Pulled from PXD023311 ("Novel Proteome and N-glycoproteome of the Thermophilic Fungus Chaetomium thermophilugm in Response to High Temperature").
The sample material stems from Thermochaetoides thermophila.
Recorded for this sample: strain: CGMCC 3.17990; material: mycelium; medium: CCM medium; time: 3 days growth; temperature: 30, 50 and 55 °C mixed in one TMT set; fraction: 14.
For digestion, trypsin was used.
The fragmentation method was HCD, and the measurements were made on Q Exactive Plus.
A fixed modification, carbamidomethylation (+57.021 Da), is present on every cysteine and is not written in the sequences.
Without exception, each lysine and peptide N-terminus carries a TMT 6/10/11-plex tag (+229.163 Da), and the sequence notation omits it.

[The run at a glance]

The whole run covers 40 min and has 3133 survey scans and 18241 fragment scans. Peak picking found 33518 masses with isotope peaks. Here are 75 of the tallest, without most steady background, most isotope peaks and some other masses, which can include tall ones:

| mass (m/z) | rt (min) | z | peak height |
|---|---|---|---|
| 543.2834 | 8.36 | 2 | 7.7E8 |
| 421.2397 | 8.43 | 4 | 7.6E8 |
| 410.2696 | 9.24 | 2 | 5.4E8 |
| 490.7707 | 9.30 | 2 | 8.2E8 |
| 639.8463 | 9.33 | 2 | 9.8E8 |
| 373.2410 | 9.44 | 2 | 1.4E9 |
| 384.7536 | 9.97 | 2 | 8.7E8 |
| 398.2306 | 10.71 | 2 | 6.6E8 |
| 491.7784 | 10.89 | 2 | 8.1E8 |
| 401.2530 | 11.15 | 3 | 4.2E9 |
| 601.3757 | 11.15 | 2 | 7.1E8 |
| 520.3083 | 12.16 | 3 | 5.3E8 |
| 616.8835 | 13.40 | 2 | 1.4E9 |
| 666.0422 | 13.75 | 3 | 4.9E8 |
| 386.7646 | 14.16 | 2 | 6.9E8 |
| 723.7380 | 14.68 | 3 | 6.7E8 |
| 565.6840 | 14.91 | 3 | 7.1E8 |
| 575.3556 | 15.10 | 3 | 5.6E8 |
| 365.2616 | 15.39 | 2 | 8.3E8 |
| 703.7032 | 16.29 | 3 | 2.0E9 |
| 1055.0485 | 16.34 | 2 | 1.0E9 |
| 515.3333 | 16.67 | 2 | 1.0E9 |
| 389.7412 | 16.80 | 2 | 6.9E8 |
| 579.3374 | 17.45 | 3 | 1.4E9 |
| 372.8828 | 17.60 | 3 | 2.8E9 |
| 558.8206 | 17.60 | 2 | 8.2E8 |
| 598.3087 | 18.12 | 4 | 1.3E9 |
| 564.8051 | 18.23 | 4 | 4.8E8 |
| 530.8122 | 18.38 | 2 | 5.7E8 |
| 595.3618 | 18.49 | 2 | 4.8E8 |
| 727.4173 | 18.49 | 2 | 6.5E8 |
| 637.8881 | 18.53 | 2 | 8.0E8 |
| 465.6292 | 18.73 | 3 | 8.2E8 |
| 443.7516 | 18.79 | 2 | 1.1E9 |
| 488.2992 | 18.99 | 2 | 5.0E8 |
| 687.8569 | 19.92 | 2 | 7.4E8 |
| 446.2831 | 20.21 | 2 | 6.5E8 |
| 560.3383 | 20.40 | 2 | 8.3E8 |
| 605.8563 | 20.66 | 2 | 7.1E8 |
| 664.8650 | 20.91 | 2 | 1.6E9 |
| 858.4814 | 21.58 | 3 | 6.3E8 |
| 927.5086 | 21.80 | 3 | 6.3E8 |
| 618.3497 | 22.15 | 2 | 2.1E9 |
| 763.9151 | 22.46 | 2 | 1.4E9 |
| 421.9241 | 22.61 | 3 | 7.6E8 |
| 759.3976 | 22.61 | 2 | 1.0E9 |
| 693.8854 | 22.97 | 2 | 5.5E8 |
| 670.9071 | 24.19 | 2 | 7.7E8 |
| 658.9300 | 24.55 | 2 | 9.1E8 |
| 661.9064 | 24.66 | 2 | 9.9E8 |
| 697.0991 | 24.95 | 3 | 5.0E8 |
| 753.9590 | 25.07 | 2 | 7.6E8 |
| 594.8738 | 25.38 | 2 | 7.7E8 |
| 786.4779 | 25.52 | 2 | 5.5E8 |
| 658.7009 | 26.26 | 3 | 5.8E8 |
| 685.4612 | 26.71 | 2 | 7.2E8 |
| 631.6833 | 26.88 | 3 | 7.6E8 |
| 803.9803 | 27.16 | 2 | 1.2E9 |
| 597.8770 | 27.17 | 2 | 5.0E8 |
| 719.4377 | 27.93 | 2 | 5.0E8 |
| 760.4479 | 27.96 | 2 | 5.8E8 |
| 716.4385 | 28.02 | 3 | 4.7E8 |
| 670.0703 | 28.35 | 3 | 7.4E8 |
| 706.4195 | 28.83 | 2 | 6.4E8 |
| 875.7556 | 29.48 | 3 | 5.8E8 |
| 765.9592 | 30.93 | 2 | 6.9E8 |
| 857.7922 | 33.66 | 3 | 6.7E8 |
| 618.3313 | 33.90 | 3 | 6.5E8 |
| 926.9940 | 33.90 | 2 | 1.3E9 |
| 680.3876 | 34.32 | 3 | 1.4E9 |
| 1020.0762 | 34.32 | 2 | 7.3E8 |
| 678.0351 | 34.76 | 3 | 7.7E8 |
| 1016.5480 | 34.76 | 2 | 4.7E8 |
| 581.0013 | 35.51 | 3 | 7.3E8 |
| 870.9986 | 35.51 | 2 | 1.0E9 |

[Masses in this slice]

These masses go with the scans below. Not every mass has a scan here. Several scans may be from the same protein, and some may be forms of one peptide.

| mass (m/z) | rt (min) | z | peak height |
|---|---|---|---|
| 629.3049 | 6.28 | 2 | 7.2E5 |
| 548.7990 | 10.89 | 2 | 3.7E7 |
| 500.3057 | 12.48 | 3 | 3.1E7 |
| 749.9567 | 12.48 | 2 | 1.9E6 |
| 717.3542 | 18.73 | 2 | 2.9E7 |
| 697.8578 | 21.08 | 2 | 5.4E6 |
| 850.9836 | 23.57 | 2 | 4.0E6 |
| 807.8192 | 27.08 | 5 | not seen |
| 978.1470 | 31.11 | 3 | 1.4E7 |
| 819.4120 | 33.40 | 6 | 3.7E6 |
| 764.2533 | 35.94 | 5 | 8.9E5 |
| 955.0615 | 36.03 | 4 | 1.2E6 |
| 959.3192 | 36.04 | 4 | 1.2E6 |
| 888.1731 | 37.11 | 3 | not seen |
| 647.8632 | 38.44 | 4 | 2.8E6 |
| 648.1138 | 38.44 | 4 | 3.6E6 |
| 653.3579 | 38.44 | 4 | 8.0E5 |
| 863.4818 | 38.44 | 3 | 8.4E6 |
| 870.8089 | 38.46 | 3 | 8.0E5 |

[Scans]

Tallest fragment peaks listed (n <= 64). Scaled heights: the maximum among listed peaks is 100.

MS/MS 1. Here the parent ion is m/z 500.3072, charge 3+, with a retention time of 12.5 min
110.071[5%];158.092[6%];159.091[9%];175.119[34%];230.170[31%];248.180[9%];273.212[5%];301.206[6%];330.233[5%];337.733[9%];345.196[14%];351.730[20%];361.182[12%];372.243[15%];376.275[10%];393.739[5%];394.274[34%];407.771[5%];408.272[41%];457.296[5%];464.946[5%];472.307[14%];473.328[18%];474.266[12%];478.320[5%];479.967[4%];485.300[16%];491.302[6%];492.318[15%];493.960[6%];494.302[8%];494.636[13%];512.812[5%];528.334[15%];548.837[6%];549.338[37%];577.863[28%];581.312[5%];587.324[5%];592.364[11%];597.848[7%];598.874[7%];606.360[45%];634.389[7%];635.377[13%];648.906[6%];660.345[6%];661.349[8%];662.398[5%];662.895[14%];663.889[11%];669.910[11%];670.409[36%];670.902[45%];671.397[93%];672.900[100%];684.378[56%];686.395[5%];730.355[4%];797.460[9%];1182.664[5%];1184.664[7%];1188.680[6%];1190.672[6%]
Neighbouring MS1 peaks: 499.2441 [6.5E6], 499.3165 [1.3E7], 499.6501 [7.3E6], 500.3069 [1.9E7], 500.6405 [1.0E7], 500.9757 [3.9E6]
Shortlist:
- DKIPANNLR | secure, 99%
From: Uncharacterized protein (CTHT_0055930, G0SC49, Chaetomium thermophilum)
Peak labels: 158.092 (y1-NH3), 175.119 (y1), 230.170 (whole tag), 345.196 (b1), 351.730 (b2^2), 408.272 (b3^2), 492.318 (b5^2), 494.302 (precursor-H2O^3), 494.636 (precursor-NH3^3), 549.338 (b6^2), 577.863 (y8^2), 587.324 (y5), 597.848 (b7-NH3^2), 606.360 (b7^2), 662.895 (b8^2), 684.378 (y6), 797.460 (y7)

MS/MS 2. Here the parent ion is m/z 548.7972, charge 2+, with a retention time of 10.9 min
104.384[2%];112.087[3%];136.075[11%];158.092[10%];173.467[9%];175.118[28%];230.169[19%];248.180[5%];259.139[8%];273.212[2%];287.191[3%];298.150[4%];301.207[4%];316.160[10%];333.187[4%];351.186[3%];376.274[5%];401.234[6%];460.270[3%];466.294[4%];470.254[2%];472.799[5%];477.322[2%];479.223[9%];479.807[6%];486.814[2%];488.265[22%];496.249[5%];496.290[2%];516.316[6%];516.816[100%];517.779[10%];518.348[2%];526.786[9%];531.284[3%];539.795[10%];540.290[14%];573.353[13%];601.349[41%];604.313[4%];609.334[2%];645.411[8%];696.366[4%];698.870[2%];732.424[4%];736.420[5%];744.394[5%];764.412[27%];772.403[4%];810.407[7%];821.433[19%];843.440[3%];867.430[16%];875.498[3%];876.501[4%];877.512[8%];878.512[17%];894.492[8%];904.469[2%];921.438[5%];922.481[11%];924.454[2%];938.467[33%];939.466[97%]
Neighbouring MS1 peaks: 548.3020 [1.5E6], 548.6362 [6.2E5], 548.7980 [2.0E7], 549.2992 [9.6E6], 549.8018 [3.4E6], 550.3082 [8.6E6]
Shortlist:
- GNSIYGTR | secure, 99%
From: Carbohydrate esterase family 16 protein (CTHT_0038570, G0S8M1, Chaetomium thermophilum)
Peak labels: 112.087 (R-NH3 immonium), 136.075 (Y immonium), 158.092 (y1-NH3), 175.118 (y1), 230.169 (whole tag), 259.139 (y2-NH3), 287.191 (b1), 316.160 (y3-NH3), 333.187 (y3), 401.234 (b2), 460.270 (a3), 470.254 (b3-H2O), 479.223 (y4-NH3), 488.265 (b3), 496.249 (y4), 539.795 (precursor-H2O^2), 540.290 (precursor-NH3^2), 573.353 (a4), 601.349 (b4), 609.334 (y5), 696.366 (y6), 736.420 (a5), 764.412 (b5), 810.407 (y7), 821.433 (b6), 894.492 (a7), 904.469 (b7-H2O), 922.481 (b7)

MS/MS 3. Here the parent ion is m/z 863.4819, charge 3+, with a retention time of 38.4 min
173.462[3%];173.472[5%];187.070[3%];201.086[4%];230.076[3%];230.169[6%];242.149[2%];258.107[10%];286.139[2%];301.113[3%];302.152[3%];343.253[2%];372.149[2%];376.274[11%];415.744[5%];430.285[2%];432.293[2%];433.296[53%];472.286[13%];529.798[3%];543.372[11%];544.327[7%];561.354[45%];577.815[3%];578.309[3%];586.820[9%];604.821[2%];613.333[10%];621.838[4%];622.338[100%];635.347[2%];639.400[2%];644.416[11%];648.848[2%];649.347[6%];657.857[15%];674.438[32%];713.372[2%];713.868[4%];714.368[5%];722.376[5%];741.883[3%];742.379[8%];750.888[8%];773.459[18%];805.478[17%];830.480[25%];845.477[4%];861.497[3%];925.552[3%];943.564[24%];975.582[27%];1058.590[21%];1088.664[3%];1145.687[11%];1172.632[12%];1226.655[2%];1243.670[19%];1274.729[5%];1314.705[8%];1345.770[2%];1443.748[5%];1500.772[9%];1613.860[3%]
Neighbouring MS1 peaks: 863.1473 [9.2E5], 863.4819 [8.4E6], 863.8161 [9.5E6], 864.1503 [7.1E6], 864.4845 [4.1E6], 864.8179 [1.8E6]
Shortlist:
- LSITEGIDNAAEGLIGMLQGK | secure, 99%
From: Dehydrogenase FUB6 (CTHT_0049510, G0SBA4, Chaetomium thermophilum)
Peak labels: 187.070 (internal-EG), 201.086 (internal-AE), 230.076 (internal-DN), 230.169 (whole tag), 242.149 (internal-LQ), 258.107 (internal-AEG), 286.139 (internal-GID), 301.113 (internal-DNA), 302.152 (internal-IGM), 343.253 (b1), 372.149 (internal-DNAA), 376.274 (y1), 430.285 (b2), 433.296 (y2), 543.372 (b3), 544.327 (y3-NH3), 561.354 (y3), 644.416 (b4), 674.438 (y4), 773.459 (b5), 805.478 (y5), 830.480 (b6), 845.477 (y6-NH3), 925.552 (b7-H2O), 943.564 (b7), 975.582 (y7), 1058.590 (b8), 1088.664 (y8), 1145.687 (y9), 1172.632 (b9), 1243.670 (b10), 1274.729 (y10), 1314.705 (b11), 1345.770 (y11), 1443.748 (b12), 1500.772 (b13), 1613.860 (b14)

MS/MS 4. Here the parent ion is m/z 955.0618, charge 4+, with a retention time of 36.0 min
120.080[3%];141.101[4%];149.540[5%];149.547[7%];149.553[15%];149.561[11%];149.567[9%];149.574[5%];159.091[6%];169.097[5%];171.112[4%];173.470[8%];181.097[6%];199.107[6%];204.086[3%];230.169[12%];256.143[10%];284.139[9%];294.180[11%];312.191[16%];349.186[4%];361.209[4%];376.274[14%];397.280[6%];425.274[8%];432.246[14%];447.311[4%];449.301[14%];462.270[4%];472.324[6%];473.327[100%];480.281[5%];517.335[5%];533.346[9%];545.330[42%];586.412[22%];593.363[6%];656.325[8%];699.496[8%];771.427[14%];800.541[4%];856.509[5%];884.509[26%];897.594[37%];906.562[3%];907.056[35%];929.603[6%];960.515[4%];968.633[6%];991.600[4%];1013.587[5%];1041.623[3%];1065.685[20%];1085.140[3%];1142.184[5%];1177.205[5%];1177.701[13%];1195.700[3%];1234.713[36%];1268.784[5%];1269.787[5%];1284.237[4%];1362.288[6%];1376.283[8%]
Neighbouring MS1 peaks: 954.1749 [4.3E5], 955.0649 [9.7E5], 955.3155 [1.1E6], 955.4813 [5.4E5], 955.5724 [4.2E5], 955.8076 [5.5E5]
Shortlist:
- MAIPEIPTLFLKPATSLADPWPAPTIIPK via the M+1 peak | secure, 99%
From: Fumarylacetoacetase-like C-terminal domain-containing protein (CTHT_0034080, G0S640, Chaetomium thermophilum)
Peak labels: 120.080 (F immonium), 141.101 (internal-PA-CO), 159.091 (W immonium), 169.097 (internal-PA), 171.112 (internal-PT-CO), 181.097 (internal-PT-H2O), 199.107 (internal-PT), 230.169 (whole tag), 256.143 (internal-PW-CO), 284.139 (internal-PW), 294.180 (internal-IPT-H2O), 312.191 (internal-IPT), 361.209 (b1), 376.274 (y1), 425.274 (internal-IPTL), 432.246 (b2), 449.301 (y6^2), 473.327 (y2), 480.281 (internal-PAPTI), 517.335 (a3), 533.346 (y8^2), 545.330 (b3), 586.412 (y3), 593.363 (internal-PAPTII), 699.496 (y4), 771.427 (b5), 800.541 (y5), 856.509 (a6), 884.509 (b6), 897.594 (y6), 907.056 (b12^2), 929.603 (internal-PTLFLK), 968.633 (y7), 1041.623 (b15^2), 1065.685 (y8), 1085.140 (b16^2), 1177.205 (b18^2), 1177.701 (b18^2 isotope), 1195.700 (b9), 1234.713 (b19^2), 1376.283 (b21^2)

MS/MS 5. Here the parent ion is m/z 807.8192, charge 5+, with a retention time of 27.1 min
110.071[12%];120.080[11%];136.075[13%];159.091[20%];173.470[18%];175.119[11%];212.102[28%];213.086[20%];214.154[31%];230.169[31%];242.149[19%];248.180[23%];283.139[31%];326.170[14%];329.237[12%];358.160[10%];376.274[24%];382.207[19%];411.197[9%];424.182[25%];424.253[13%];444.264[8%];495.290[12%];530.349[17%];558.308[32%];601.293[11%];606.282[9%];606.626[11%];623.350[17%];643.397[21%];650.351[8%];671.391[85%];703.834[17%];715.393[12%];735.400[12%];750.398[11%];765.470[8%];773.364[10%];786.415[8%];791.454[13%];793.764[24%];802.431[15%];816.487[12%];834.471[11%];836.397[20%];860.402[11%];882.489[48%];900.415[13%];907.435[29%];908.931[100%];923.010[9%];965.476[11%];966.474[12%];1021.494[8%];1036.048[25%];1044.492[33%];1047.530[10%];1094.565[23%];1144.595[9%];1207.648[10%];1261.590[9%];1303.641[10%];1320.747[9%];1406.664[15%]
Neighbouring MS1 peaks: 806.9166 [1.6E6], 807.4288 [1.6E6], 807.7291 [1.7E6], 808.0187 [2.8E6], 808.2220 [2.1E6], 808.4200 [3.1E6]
Shortlist:
- VN(+0.98)NIPNPDLIYPGQVLQIPGGQAPQHHAGGNFGASAR | probable, 85%
- none of these | outside chance, 15%
From: LysM domain-containing protein (CTHT_0025200, G0S5W8, Chaetomium thermophilum)
Peak labels: 110.071 (H immonium), 120.080 (F immonium), 136.075 (Y immonium), 175.119 (y1), 212.102 (internal-PN), 213.086 (internal-PD), 214.154 (internal-LQ-CO), 230.169 (whole tag), 242.149 (internal-LQ), 283.139 (internal-PGQ), 326.170 (internal-PDL), 329.237 (b1), 382.207 (internal-PGQV), 411.197 (internal-PGGQA), 424.182 (internal-PNPD), 444.264 (b2), 495.290 (internal-PGQVL), 558.308 (b3), 623.350 (internal-PGQVLQ), 643.397 (a4), 650.351 (internal-PNPDLI), 671.391 (b4), 703.834 (y14^2), 836.397 (y9), 860.402 (y18^2), 882.489 (b6), 900.415 (y19-NH3^2), 907.435 (y10), 908.931 (y19^2), 965.476 (y20^2), 1044.492 (y11), 1094.565 (b8), 1207.648 (b9), 1406.664 (y14)

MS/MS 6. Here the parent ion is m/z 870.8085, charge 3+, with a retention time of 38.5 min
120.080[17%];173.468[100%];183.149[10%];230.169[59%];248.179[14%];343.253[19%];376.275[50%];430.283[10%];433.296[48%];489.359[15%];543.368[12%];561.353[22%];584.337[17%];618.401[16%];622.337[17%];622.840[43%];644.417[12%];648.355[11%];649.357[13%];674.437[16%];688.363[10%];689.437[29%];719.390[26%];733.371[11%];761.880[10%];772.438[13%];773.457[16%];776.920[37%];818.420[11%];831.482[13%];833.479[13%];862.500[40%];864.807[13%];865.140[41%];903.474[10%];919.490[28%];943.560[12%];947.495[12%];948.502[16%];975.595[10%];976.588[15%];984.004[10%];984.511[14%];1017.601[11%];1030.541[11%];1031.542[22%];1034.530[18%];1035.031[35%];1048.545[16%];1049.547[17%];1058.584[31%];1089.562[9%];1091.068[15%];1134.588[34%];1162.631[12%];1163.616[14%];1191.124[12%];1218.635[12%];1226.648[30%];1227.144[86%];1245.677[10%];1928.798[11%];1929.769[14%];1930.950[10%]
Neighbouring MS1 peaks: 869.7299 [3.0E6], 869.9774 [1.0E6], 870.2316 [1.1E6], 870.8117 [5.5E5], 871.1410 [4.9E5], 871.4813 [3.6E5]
Relative to scan 3, this peptide measures about 21.98 Da heavier. The peaks in common include that scan's b4, b5, b7, b8, y1, y2, y3 and y4.
Shortlist:
- LSITEGIDNAAEGLIGMLQGK and a sodium ion in place of a proton (+21.982 Da), position not fixed by the fragments | probable, 90%
From: Dehydrogenase FUB6 (CTHT_0049510, G0SBA4, Chaetomium thermophilum)
Peak labels: 230.169 (whole tag), 343.253 (b1), 376.275 (y1), 430.283 (b2), 433.296 (y2), 543.368 (b3), 561.353 (y3), 644.417 (b4), 674.437 (y4), 773.457 (b5), 776.920 (y13^2), 862.500 (y6), 864.807 (precursor-H2O^3), 865.140 (precursor-NH3^3), 919.490 (y16^2), 943.560 (b7), 984.004 (y17^2), 984.511 (y17^2 isotope), 1034.530 (y18^2), 1035.031 (y18^2 isotope), 1058.584 (b8), 1091.068 (y19^2), 1134.588 (y20^2), 1226.648 (b10-NH3)

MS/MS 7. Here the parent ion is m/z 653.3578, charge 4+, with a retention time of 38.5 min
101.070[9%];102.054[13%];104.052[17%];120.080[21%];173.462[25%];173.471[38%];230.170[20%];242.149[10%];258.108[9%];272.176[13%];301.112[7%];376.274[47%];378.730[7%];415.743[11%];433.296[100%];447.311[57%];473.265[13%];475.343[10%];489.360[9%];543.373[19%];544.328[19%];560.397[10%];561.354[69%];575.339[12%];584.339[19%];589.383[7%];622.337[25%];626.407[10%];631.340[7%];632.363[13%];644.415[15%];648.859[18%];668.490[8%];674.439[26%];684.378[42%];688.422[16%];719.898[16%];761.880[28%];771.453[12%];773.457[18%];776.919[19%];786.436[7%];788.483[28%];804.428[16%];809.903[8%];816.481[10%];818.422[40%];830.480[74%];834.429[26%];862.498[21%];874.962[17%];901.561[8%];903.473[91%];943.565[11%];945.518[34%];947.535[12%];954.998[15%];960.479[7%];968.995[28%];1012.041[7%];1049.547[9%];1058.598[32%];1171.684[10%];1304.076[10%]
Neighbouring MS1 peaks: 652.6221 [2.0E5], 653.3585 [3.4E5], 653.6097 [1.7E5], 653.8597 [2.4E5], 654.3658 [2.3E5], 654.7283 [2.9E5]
The same neutral mass as scan 6, at another charge and at about the same time. Recurring here: scan 6's b7, b8, y1, y2, y3, y4, y6 and y13^2.
Shortlist:
- LSITEGIDNAAEGLIGMLQGK + a sodium ion in place of a proton (+21.982 Da) (site open) | probable, 90%
From: Dehydrogenase FUB6 (CTHT_0049510, G0SBA4, Chaetomium thermophilum)
Peak labels: 101.070 (Q immonium), 102.054 (E immonium), 104.052 (M immonium), 230.170 (whole tag), 242.149 (internal-LQ), 301.112 (internal-DNA), 376.274 (y1), 433.296 (y2), 543.373 (b3), 544.328 (y3-NH3), 561.354 (y3), 626.407 (b4-H2O), 644.415 (b4), 648.859 (y10^2), 674.439 (y4), 684.378 (y11^2), 719.898 (y12^2), 773.457 (b5), 776.919 (y13^2), 830.480 (b6), 834.429 (y14^2), 862.498 (y6), 943.565 (b7), 1058.598 (b8)

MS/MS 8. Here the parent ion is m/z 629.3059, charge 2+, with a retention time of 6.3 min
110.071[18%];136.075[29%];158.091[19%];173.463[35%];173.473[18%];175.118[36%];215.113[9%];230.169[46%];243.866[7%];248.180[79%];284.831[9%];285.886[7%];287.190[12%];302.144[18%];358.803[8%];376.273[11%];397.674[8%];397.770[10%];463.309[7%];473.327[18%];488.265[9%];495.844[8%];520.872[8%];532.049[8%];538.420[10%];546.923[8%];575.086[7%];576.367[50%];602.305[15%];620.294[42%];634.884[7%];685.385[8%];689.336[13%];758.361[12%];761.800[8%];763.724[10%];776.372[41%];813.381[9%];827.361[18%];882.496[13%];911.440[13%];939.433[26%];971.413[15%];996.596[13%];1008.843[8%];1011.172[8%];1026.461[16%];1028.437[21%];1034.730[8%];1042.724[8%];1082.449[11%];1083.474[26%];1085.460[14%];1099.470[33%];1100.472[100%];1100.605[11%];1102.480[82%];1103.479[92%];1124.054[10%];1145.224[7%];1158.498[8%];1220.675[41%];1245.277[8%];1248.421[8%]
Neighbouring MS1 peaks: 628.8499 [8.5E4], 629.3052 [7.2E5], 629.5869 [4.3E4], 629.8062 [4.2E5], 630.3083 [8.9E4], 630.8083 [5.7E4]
Shortlist:
- GGSGGGSSYSGR | secure, 99%
From: U1 small nuclear ribonucleoprotein 70 kDa-like protein (CTHT_0025670, G0S615, Chaetomium thermophilum)
Peak labels: 136.075 (Y immonium), 158.091 (y1-NH3), 175.118 (y1), 215.113 (y2-NH3), 230.169 (whole tag), 287.190 (b1), 302.144 (y3-NH3), 488.265 (b4), 602.305 (b6), 620.294 (precursor-H2O^2), 689.336 (b7), 758.361 (b8-H2O), 776.372 (b8), 827.361 (y9), 911.440 (a9), 939.433 (b9), 971.413 (y11), 1026.461 (b10)

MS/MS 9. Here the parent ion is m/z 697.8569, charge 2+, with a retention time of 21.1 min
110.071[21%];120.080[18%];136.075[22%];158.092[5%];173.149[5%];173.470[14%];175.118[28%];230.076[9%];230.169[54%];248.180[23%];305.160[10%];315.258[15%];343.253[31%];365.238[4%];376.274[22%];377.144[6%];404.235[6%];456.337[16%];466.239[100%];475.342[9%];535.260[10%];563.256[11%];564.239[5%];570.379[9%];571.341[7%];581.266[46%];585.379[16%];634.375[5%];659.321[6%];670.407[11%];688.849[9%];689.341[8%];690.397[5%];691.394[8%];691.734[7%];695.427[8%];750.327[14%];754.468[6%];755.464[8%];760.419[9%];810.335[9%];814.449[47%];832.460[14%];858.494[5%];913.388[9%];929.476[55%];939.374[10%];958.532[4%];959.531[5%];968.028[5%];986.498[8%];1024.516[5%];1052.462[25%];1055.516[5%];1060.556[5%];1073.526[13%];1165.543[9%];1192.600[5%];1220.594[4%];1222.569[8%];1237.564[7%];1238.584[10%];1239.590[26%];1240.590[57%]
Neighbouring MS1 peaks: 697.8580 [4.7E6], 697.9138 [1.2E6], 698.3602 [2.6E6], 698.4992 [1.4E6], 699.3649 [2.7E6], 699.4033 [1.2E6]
Shortlist:
- LLENDN(+0.98)GSFR | secure, 99%
From: LysM domain-containing protein (CTHT_0025200, G0S5W8, Chaetomium thermophilum)
Peak labels: 120.080 (F immonium), 158.092 (y1-NH3), 175.118 (y1), 230.076 (internal-ND), 230.169 (whole tag), 305.160 (y2-NH3), 315.258 (a1), 343.253 (b1), 456.337 (b2), 466.239 (y4), 563.256 (y5-H2O), 564.239 (y5-NH3), 581.266 (y5), 585.379 (b3), 688.849 (precursor-H2O^2), 689.341 (precursor-NH3^2), 810.335 (y7), 814.449 (b5), 929.476 (b6), 939.374 (y8), 986.498 (b7), 1052.462 (y9), 1055.516 (b8-H2O), 1073.526 (b8), 1192.600 (a9), 1220.594 (b9)

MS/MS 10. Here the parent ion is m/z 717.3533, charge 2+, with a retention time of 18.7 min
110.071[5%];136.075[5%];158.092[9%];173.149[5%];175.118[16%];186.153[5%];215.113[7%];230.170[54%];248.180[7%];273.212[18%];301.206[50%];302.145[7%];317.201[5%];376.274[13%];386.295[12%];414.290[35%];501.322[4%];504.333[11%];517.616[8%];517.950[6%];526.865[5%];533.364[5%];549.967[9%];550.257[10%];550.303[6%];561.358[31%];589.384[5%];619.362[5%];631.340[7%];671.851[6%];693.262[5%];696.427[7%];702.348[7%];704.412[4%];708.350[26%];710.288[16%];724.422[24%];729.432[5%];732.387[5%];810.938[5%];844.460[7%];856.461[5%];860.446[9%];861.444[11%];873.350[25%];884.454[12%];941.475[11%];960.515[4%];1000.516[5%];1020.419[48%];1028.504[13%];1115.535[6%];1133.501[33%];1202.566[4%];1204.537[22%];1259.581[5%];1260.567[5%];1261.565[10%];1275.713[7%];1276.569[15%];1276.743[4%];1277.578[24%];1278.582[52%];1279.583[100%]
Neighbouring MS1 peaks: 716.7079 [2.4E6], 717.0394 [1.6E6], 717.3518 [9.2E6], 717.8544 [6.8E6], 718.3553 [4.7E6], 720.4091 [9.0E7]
Shortlist:
- AIFYCGSSSGR | secure, 99%
From: Rhodanese-like domain-containing protein (CTHT_0064090, G0SEK7, Chaetomium thermophilum)
Peak labels: 136.075 (Y immonium), 158.092 (y1-NH3), 175.118 (y1), 215.113 (y2-NH3), 230.170 (whole tag), 273.212 (a1), 301.206 (b1), 302.145 (y3-NH3), 386.295 (a2), 414.290 (b2), 533.364 (a3), 550.257 (y6), 561.358 (b3), 693.262 (y7-NH3), 696.427 (a4), 708.350 (precursor-H2O^2), 710.288 (y7), 724.422 (b4), 856.461 (a5), 873.350 (y8), 884.454 (b5), 941.475 (b6), 1000.516 (a7), 1020.419 (y9), 1028.504 (b7), 1115.535 (b8), 1133.501 (y10), 1202.566 (b9), 1259.581 (b10)

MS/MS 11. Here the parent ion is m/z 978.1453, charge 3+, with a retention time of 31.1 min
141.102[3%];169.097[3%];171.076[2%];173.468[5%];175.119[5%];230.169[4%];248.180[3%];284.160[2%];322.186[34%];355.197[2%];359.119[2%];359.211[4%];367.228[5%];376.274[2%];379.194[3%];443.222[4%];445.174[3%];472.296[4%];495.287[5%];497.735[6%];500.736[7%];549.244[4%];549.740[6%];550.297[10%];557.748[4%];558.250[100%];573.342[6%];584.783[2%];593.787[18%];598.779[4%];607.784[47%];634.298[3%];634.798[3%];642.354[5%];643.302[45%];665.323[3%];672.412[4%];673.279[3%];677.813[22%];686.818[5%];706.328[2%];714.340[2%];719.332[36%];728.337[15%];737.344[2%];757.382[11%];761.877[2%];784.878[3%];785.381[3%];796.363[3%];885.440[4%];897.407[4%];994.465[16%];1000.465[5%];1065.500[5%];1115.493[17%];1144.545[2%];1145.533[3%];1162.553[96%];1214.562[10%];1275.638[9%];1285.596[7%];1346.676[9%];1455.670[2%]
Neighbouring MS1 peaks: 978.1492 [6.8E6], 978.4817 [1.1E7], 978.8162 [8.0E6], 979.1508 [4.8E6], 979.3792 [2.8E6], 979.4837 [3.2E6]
Shortlist:
- HQFDQDDVASTLALPAPTMDLDFR | secure, 99%
From: Uncharacterized protein (CTHT_0055930, G0SC49, Chaetomium thermophilum)
Peak labels: 141.102 (internal-PA-CO), 169.097 (internal-PA), 175.119 (y1), 230.169 (whole tag), 322.186 (y2), 359.119 (internal-DQD), 367.228 (b1), 379.194 (b4^2), 443.222 (b5^2), 445.174 (internal-PTMD), 495.287 (b2), 497.735 (y8^2), 500.736 (b6^2), 549.244 (b7-H2O^2), 549.740 (b7-NH3^2), 550.297 (y4), 558.250 (b7^2), 598.779 (b8-H2O^2), 607.784 (b8^2), 634.298 (b9-H2O^2), 634.798 (b9-H2O^2 isotope), 642.354 (b3), 643.302 (b9^2), 665.323 (y5), 677.813 (b10-H2O^2), 686.818 (b10^2), 728.337 (b11-H2O^2), 737.344 (b11^2), 757.382 (b4), 784.878 (b12-H2O^2), 785.381 (b12-H2O^2 isotope), 796.363 (y6), 885.440 (b5), 897.407 (y7), 994.465 (y8), 1000.465 (b6), 1065.500 (y9), 1115.493 (b7), 1144.545 (y10-H2O), 1145.533 (y10-NH3), 1162.553 (y10), 1214.562 (b8), 1275.638 (y11), 1285.596 (b9), 1346.676 (y12), 1455.670 (b11-H2O)

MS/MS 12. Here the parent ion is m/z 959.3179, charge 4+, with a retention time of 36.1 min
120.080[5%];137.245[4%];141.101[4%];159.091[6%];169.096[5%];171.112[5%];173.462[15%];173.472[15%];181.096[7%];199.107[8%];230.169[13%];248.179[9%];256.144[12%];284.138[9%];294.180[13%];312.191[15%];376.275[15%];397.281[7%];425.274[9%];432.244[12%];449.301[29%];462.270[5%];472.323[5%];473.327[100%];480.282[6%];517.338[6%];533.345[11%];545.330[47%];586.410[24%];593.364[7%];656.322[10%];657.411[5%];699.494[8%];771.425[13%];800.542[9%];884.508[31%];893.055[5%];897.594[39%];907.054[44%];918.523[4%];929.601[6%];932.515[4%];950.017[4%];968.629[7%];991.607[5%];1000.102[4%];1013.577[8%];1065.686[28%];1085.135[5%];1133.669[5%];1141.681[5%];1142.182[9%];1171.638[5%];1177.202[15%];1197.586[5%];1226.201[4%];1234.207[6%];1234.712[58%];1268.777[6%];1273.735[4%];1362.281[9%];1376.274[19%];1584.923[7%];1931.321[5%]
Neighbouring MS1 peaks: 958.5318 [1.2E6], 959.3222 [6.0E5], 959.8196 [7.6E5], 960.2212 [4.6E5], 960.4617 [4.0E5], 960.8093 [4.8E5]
Shortlist:
- MAIPEIPTLFLKPATSLADPW(+15.99)PAPTIIPK via the M+2 peak | probable, 90%
From: Fumarylacetoacetase-like C-terminal domain-containing protein (CTHT_0034080, G0S640, Chaetomium thermophilum)
Peak labels: 120.080 (F immonium), 141.101 (internal-PA-CO), 159.091 (W immonium), 169.096 (internal-PA), 171.112 (internal-PT-CO), 181.096 (internal-PT-H2O), 199.107 (internal-PT), 230.169 (whole tag), 294.180 (internal-IPT-H2O), 312.191 (internal-IPT), 376.275 (y1), 425.274 (internal-IPTL), 432.244 (b2), 449.301 (y6^2), 473.327 (y2), 480.282 (internal-PAPTI), 517.338 (a3), 533.345 (y8^2), 545.330 (b3), 586.410 (y3), 593.364 (internal-PAPTII), 699.494 (y4), 771.425 (b5), 800.542 (y5), 884.508 (b6), 897.594 (y6), 907.054 (b12^2), 929.601 (internal-PTLFLK), 968.629 (y7), 1065.686 (y8), 1085.135 (b16^2), 1141.681 (b17^2), 1142.182 (b17^2 isotope), 1177.202 (b18^2), 1226.201 (b19-NH3^2), 1234.712 (b19^2)

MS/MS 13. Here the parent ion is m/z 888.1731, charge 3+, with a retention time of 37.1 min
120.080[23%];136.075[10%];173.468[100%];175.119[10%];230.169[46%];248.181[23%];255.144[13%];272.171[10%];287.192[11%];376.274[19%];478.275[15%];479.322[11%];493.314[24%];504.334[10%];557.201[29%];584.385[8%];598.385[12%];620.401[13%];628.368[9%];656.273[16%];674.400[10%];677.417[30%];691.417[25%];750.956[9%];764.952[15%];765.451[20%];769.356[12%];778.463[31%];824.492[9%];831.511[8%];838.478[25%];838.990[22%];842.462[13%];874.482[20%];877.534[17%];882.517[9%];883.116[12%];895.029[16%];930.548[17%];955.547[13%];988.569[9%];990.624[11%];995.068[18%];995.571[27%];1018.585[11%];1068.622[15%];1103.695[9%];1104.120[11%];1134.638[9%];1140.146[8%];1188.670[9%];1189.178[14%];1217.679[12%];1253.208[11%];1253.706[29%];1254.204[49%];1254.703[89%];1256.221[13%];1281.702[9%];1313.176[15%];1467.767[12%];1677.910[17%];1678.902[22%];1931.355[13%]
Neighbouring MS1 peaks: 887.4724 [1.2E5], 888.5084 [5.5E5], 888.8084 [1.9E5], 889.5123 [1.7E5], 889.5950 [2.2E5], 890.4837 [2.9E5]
Shortlist:
- GPLMKPLGEFFLAEFAALPR | secure, 99%
From: Putative nickel ion binding protein (CTHT_0052930, G0SDT5, Chaetomium thermophilum)
Peak labels: 120.080 (F immonium), 175.119 (y1), 230.169 (whole tag), 255.144 (y2-NH3), 272.171 (y2), 287.192 (b1), 479.322 (b3-H2O), 493.314 (b5^2), 598.385 (b7^2), 628.368 (b4), 674.400 (y6), 691.417 (b9^2), 764.952 (b10^2), 765.451 (b10^2 isotope), 838.478 (b11^2), 874.482 (y8), 895.029 (b12^2), 930.548 (b13^2), 995.068 (b14^2), 995.571 (b14^2 isotope), 1104.120 (b16^2), 1134.638 (y10), 1140.146 (y18^2), 1188.670 (y19^2), 1189.178 (y19^2 isotope), 1281.702 (y11), 1467.767 (y13), 1677.910 (y15), 1678.902 (y15 isotope)

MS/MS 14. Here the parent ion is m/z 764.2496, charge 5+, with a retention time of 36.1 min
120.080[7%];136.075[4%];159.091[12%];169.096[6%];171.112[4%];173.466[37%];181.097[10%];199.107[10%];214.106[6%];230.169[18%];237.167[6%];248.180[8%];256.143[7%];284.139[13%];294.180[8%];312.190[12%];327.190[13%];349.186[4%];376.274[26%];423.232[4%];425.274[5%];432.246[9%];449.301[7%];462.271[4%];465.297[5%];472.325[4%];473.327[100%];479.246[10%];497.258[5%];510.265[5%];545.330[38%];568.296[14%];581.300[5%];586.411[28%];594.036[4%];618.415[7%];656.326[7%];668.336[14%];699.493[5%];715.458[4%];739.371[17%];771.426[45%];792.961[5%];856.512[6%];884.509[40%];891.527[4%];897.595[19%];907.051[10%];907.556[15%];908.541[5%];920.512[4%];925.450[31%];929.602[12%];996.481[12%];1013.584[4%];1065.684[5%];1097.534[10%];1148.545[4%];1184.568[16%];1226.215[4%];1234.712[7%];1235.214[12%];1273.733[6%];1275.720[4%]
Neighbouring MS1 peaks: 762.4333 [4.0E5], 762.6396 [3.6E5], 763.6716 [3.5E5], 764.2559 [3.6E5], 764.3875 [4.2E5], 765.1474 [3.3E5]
Shortlist:
- MAIPEIPTLFLKPATSLADPWPAPTIIPK via the M+1 peak | probable, 90%
From: Fumarylacetoacetase-like C-terminal domain-containing protein (CTHT_0034080, G0S640, Chaetomium thermophilum)
Peak labels: 120.080 (F immonium), 159.091 (W immonium), 169.096 (internal-PA), 171.112 (internal-PT-CO), 181.097 (internal-PT-H2O), 199.107 (internal-PT), 230.169 (whole tag), 237.167 (y2^2), 256.143 (internal-PW-CO), 284.139 (internal-PW), 294.180 (internal-IPT-H2O), 312.190 (internal-IPT), 376.274 (y1), 425.274 (internal-IPTL), 432.246 (b2), 449.301 (y6^2), 473.327 (y2), 545.330 (b3), 586.411 (y3), 618.415 (internal-FLK), 699.493 (y4), 771.426 (b5), 856.512 (a6), 884.509 (b6), 897.595 (y6), 907.051 (b12^2), 907.556 (b12^2 isotope), 929.602 (internal-PTLFLK), 1065.684 (y8), 1234.712 (b19^2), 1235.214 (b19^2 isotope)

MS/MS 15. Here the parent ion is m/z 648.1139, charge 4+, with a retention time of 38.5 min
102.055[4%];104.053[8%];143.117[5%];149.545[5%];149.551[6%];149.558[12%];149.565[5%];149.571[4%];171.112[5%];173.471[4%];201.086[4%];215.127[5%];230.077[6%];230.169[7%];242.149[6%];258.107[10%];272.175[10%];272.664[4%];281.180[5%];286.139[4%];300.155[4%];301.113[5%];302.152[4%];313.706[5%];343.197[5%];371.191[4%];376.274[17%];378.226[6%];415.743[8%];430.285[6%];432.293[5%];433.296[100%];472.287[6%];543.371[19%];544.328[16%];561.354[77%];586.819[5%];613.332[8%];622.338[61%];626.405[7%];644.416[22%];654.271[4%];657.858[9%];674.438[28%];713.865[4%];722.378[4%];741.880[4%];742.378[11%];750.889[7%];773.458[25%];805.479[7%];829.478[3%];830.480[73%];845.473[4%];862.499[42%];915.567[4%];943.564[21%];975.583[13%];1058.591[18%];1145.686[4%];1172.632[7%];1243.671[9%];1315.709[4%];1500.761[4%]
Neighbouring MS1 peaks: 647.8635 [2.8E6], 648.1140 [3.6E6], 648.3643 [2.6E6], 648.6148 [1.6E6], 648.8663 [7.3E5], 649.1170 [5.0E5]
Shortlist:
- LSITEGIDNAAEGLIGMLQGK via the M+1 peak | secure, 99%
From: Dehydrogenase FUB6 (CTHT_0049510, G0SBA4, Chaetomium thermophilum)
Peak labels: 102.055 (E immonium), 104.053 (M immonium), 143.117 (internal-GI-CO), 171.112 (internal-GI), 201.086 (internal-AE), 230.077 (internal-DN), 230.169 (whole tag), 242.149 (internal-LQ), 258.107 (internal-AEG), 272.664 (y3-NH3^2), 281.180 (y3^2), 286.139 (internal-GID), 300.155 (internal-EGI), 301.113 (internal-DNA), 302.152 (internal-IGM), 371.191 (internal-AEGL), 376.274 (y1), 430.285 (b2), 433.296 (y2), 543.371 (b3), 544.328 (y3-NH3), 561.354 (y3), 626.405 (b4-H2O), 644.416 (b4), 674.438 (y4), 773.458 (b5), 805.479 (y5), 830.480 (b6), 845.473 (y6-NH3), 862.499 (y6), 915.567 (a7), 943.564 (b7), 975.583 (y7), 1058.591 (b8), 1145.686 (y9), 1172.632 (b9), 1243.671 (b10), 1500.761 (b13)

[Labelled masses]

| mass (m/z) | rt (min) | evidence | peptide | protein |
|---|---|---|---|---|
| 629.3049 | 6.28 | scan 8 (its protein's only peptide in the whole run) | GGSGGGSSYSGR | U1 small nuclear ribonucleoprotein 70 kDa-like protein (G0S615) (rests on one peptide) |
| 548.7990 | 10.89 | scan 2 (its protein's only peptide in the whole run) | GNSIYGTR | Carbohydrate esterase family 16 protein (G0S8M1) (rests on one peptide) |
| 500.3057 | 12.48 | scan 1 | DKIPANNLR | Uncharacterized protein (G0SC49) |
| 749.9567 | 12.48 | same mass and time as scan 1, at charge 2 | DKIPANNLR | Uncharacterized protein (G0SC49) |
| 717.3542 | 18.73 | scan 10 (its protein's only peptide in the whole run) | AIFYCGSSSGR | Rhodanese-like domain-containing protein (G0SEK7) (rests on one peptide) |
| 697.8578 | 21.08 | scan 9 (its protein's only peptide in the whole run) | LLENDN(+0.98)GSFR | LysM domain-containing protein (G0S5W8) (rests on one peptide) |
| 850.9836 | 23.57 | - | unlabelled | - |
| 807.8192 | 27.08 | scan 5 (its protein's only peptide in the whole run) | VN(+0.98)NIPNPDLIYPGQVLQIPGGQAPQHHAGGNFGASAR | LysM domain-containing protein (G0S5W8) (rests on one peptide) |
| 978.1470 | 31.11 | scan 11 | HQFDQDDVASTLALPAPTMDLDFR | Uncharacterized protein (G0SC49) |
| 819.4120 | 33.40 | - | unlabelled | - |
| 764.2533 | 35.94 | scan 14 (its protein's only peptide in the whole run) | MAIPEIPTLFLKPATSLADPWPAPTIIPK via the M+1 peak | Fumarylacetoacetase-like C-terminal domain-containing protein (G0S640) (rests on one peptide) |
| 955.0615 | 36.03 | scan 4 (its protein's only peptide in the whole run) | MAIPEIPTLFLKPATSLADPWPAPTIIPK via the M+1 peak | Fumarylacetoacetase-like C-terminal domain-containing protein (G0S640) (rests on one peptide) |
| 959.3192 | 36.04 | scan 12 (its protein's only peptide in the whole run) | MAIPEIPTLFLKPATSLADPW(+15.99)PAPTIIPK via the M+2 peak | Fumarylacetoacetase-like C-terminal domain-containing protein (G0S640) (rests on one peptide) |
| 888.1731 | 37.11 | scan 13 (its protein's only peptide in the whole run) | GPLMKPLGEFFLAEFAALPR | Putative nickel ion binding protein (G0SDT5) (rests on one peptide) |
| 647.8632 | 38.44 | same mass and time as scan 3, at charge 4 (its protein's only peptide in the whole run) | LSITEGIDNAAEGLIGMLQGK | Dehydrogenase FUB6 (G0SBA4) (rests on one peptide) |
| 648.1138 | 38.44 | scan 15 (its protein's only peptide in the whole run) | LSITEGIDNAAEGLIGMLQGK via the M+1 peak | Dehydrogenase FUB6 (G0SBA4) (rests on one peptide) |
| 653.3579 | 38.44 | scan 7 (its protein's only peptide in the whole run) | LSITEGIDNAAEGLIGMLQGK, carrying a sodium ion in place of a proton (+21.982 Da) at an undetermined site | Dehydrogenase FUB6 (G0SBA4) (rests on one peptide) |
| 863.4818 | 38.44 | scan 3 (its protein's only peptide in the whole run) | LSITEGIDNAAEGLIGMLQGK | Dehydrogenase FUB6 (G0SBA4) (rests on one peptide) |
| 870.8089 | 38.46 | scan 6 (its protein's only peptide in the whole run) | LSITEGIDNAAEGLIGMLQGK, carrying a sodium ion in place of a proton (+21.982 Da) at an undetermined site | Dehydrogenase FUB6 (G0SBA4) (rests on one peptide) |

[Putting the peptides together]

- Scans 1 and 11: 2 peptides of Uncharacterized protein (CTHT_0055930, G0SC49, Chaetomium thermophilum). These scans cover residues 214-246 of its 392 residues.
- Scans 5 and 9: 2 peptides of LysM domain-containing protein (CTHT_0025200, G0S5W8, Chaetomium thermophilum). These scans cover residues 193-202 and 248-284 of its 327 residues.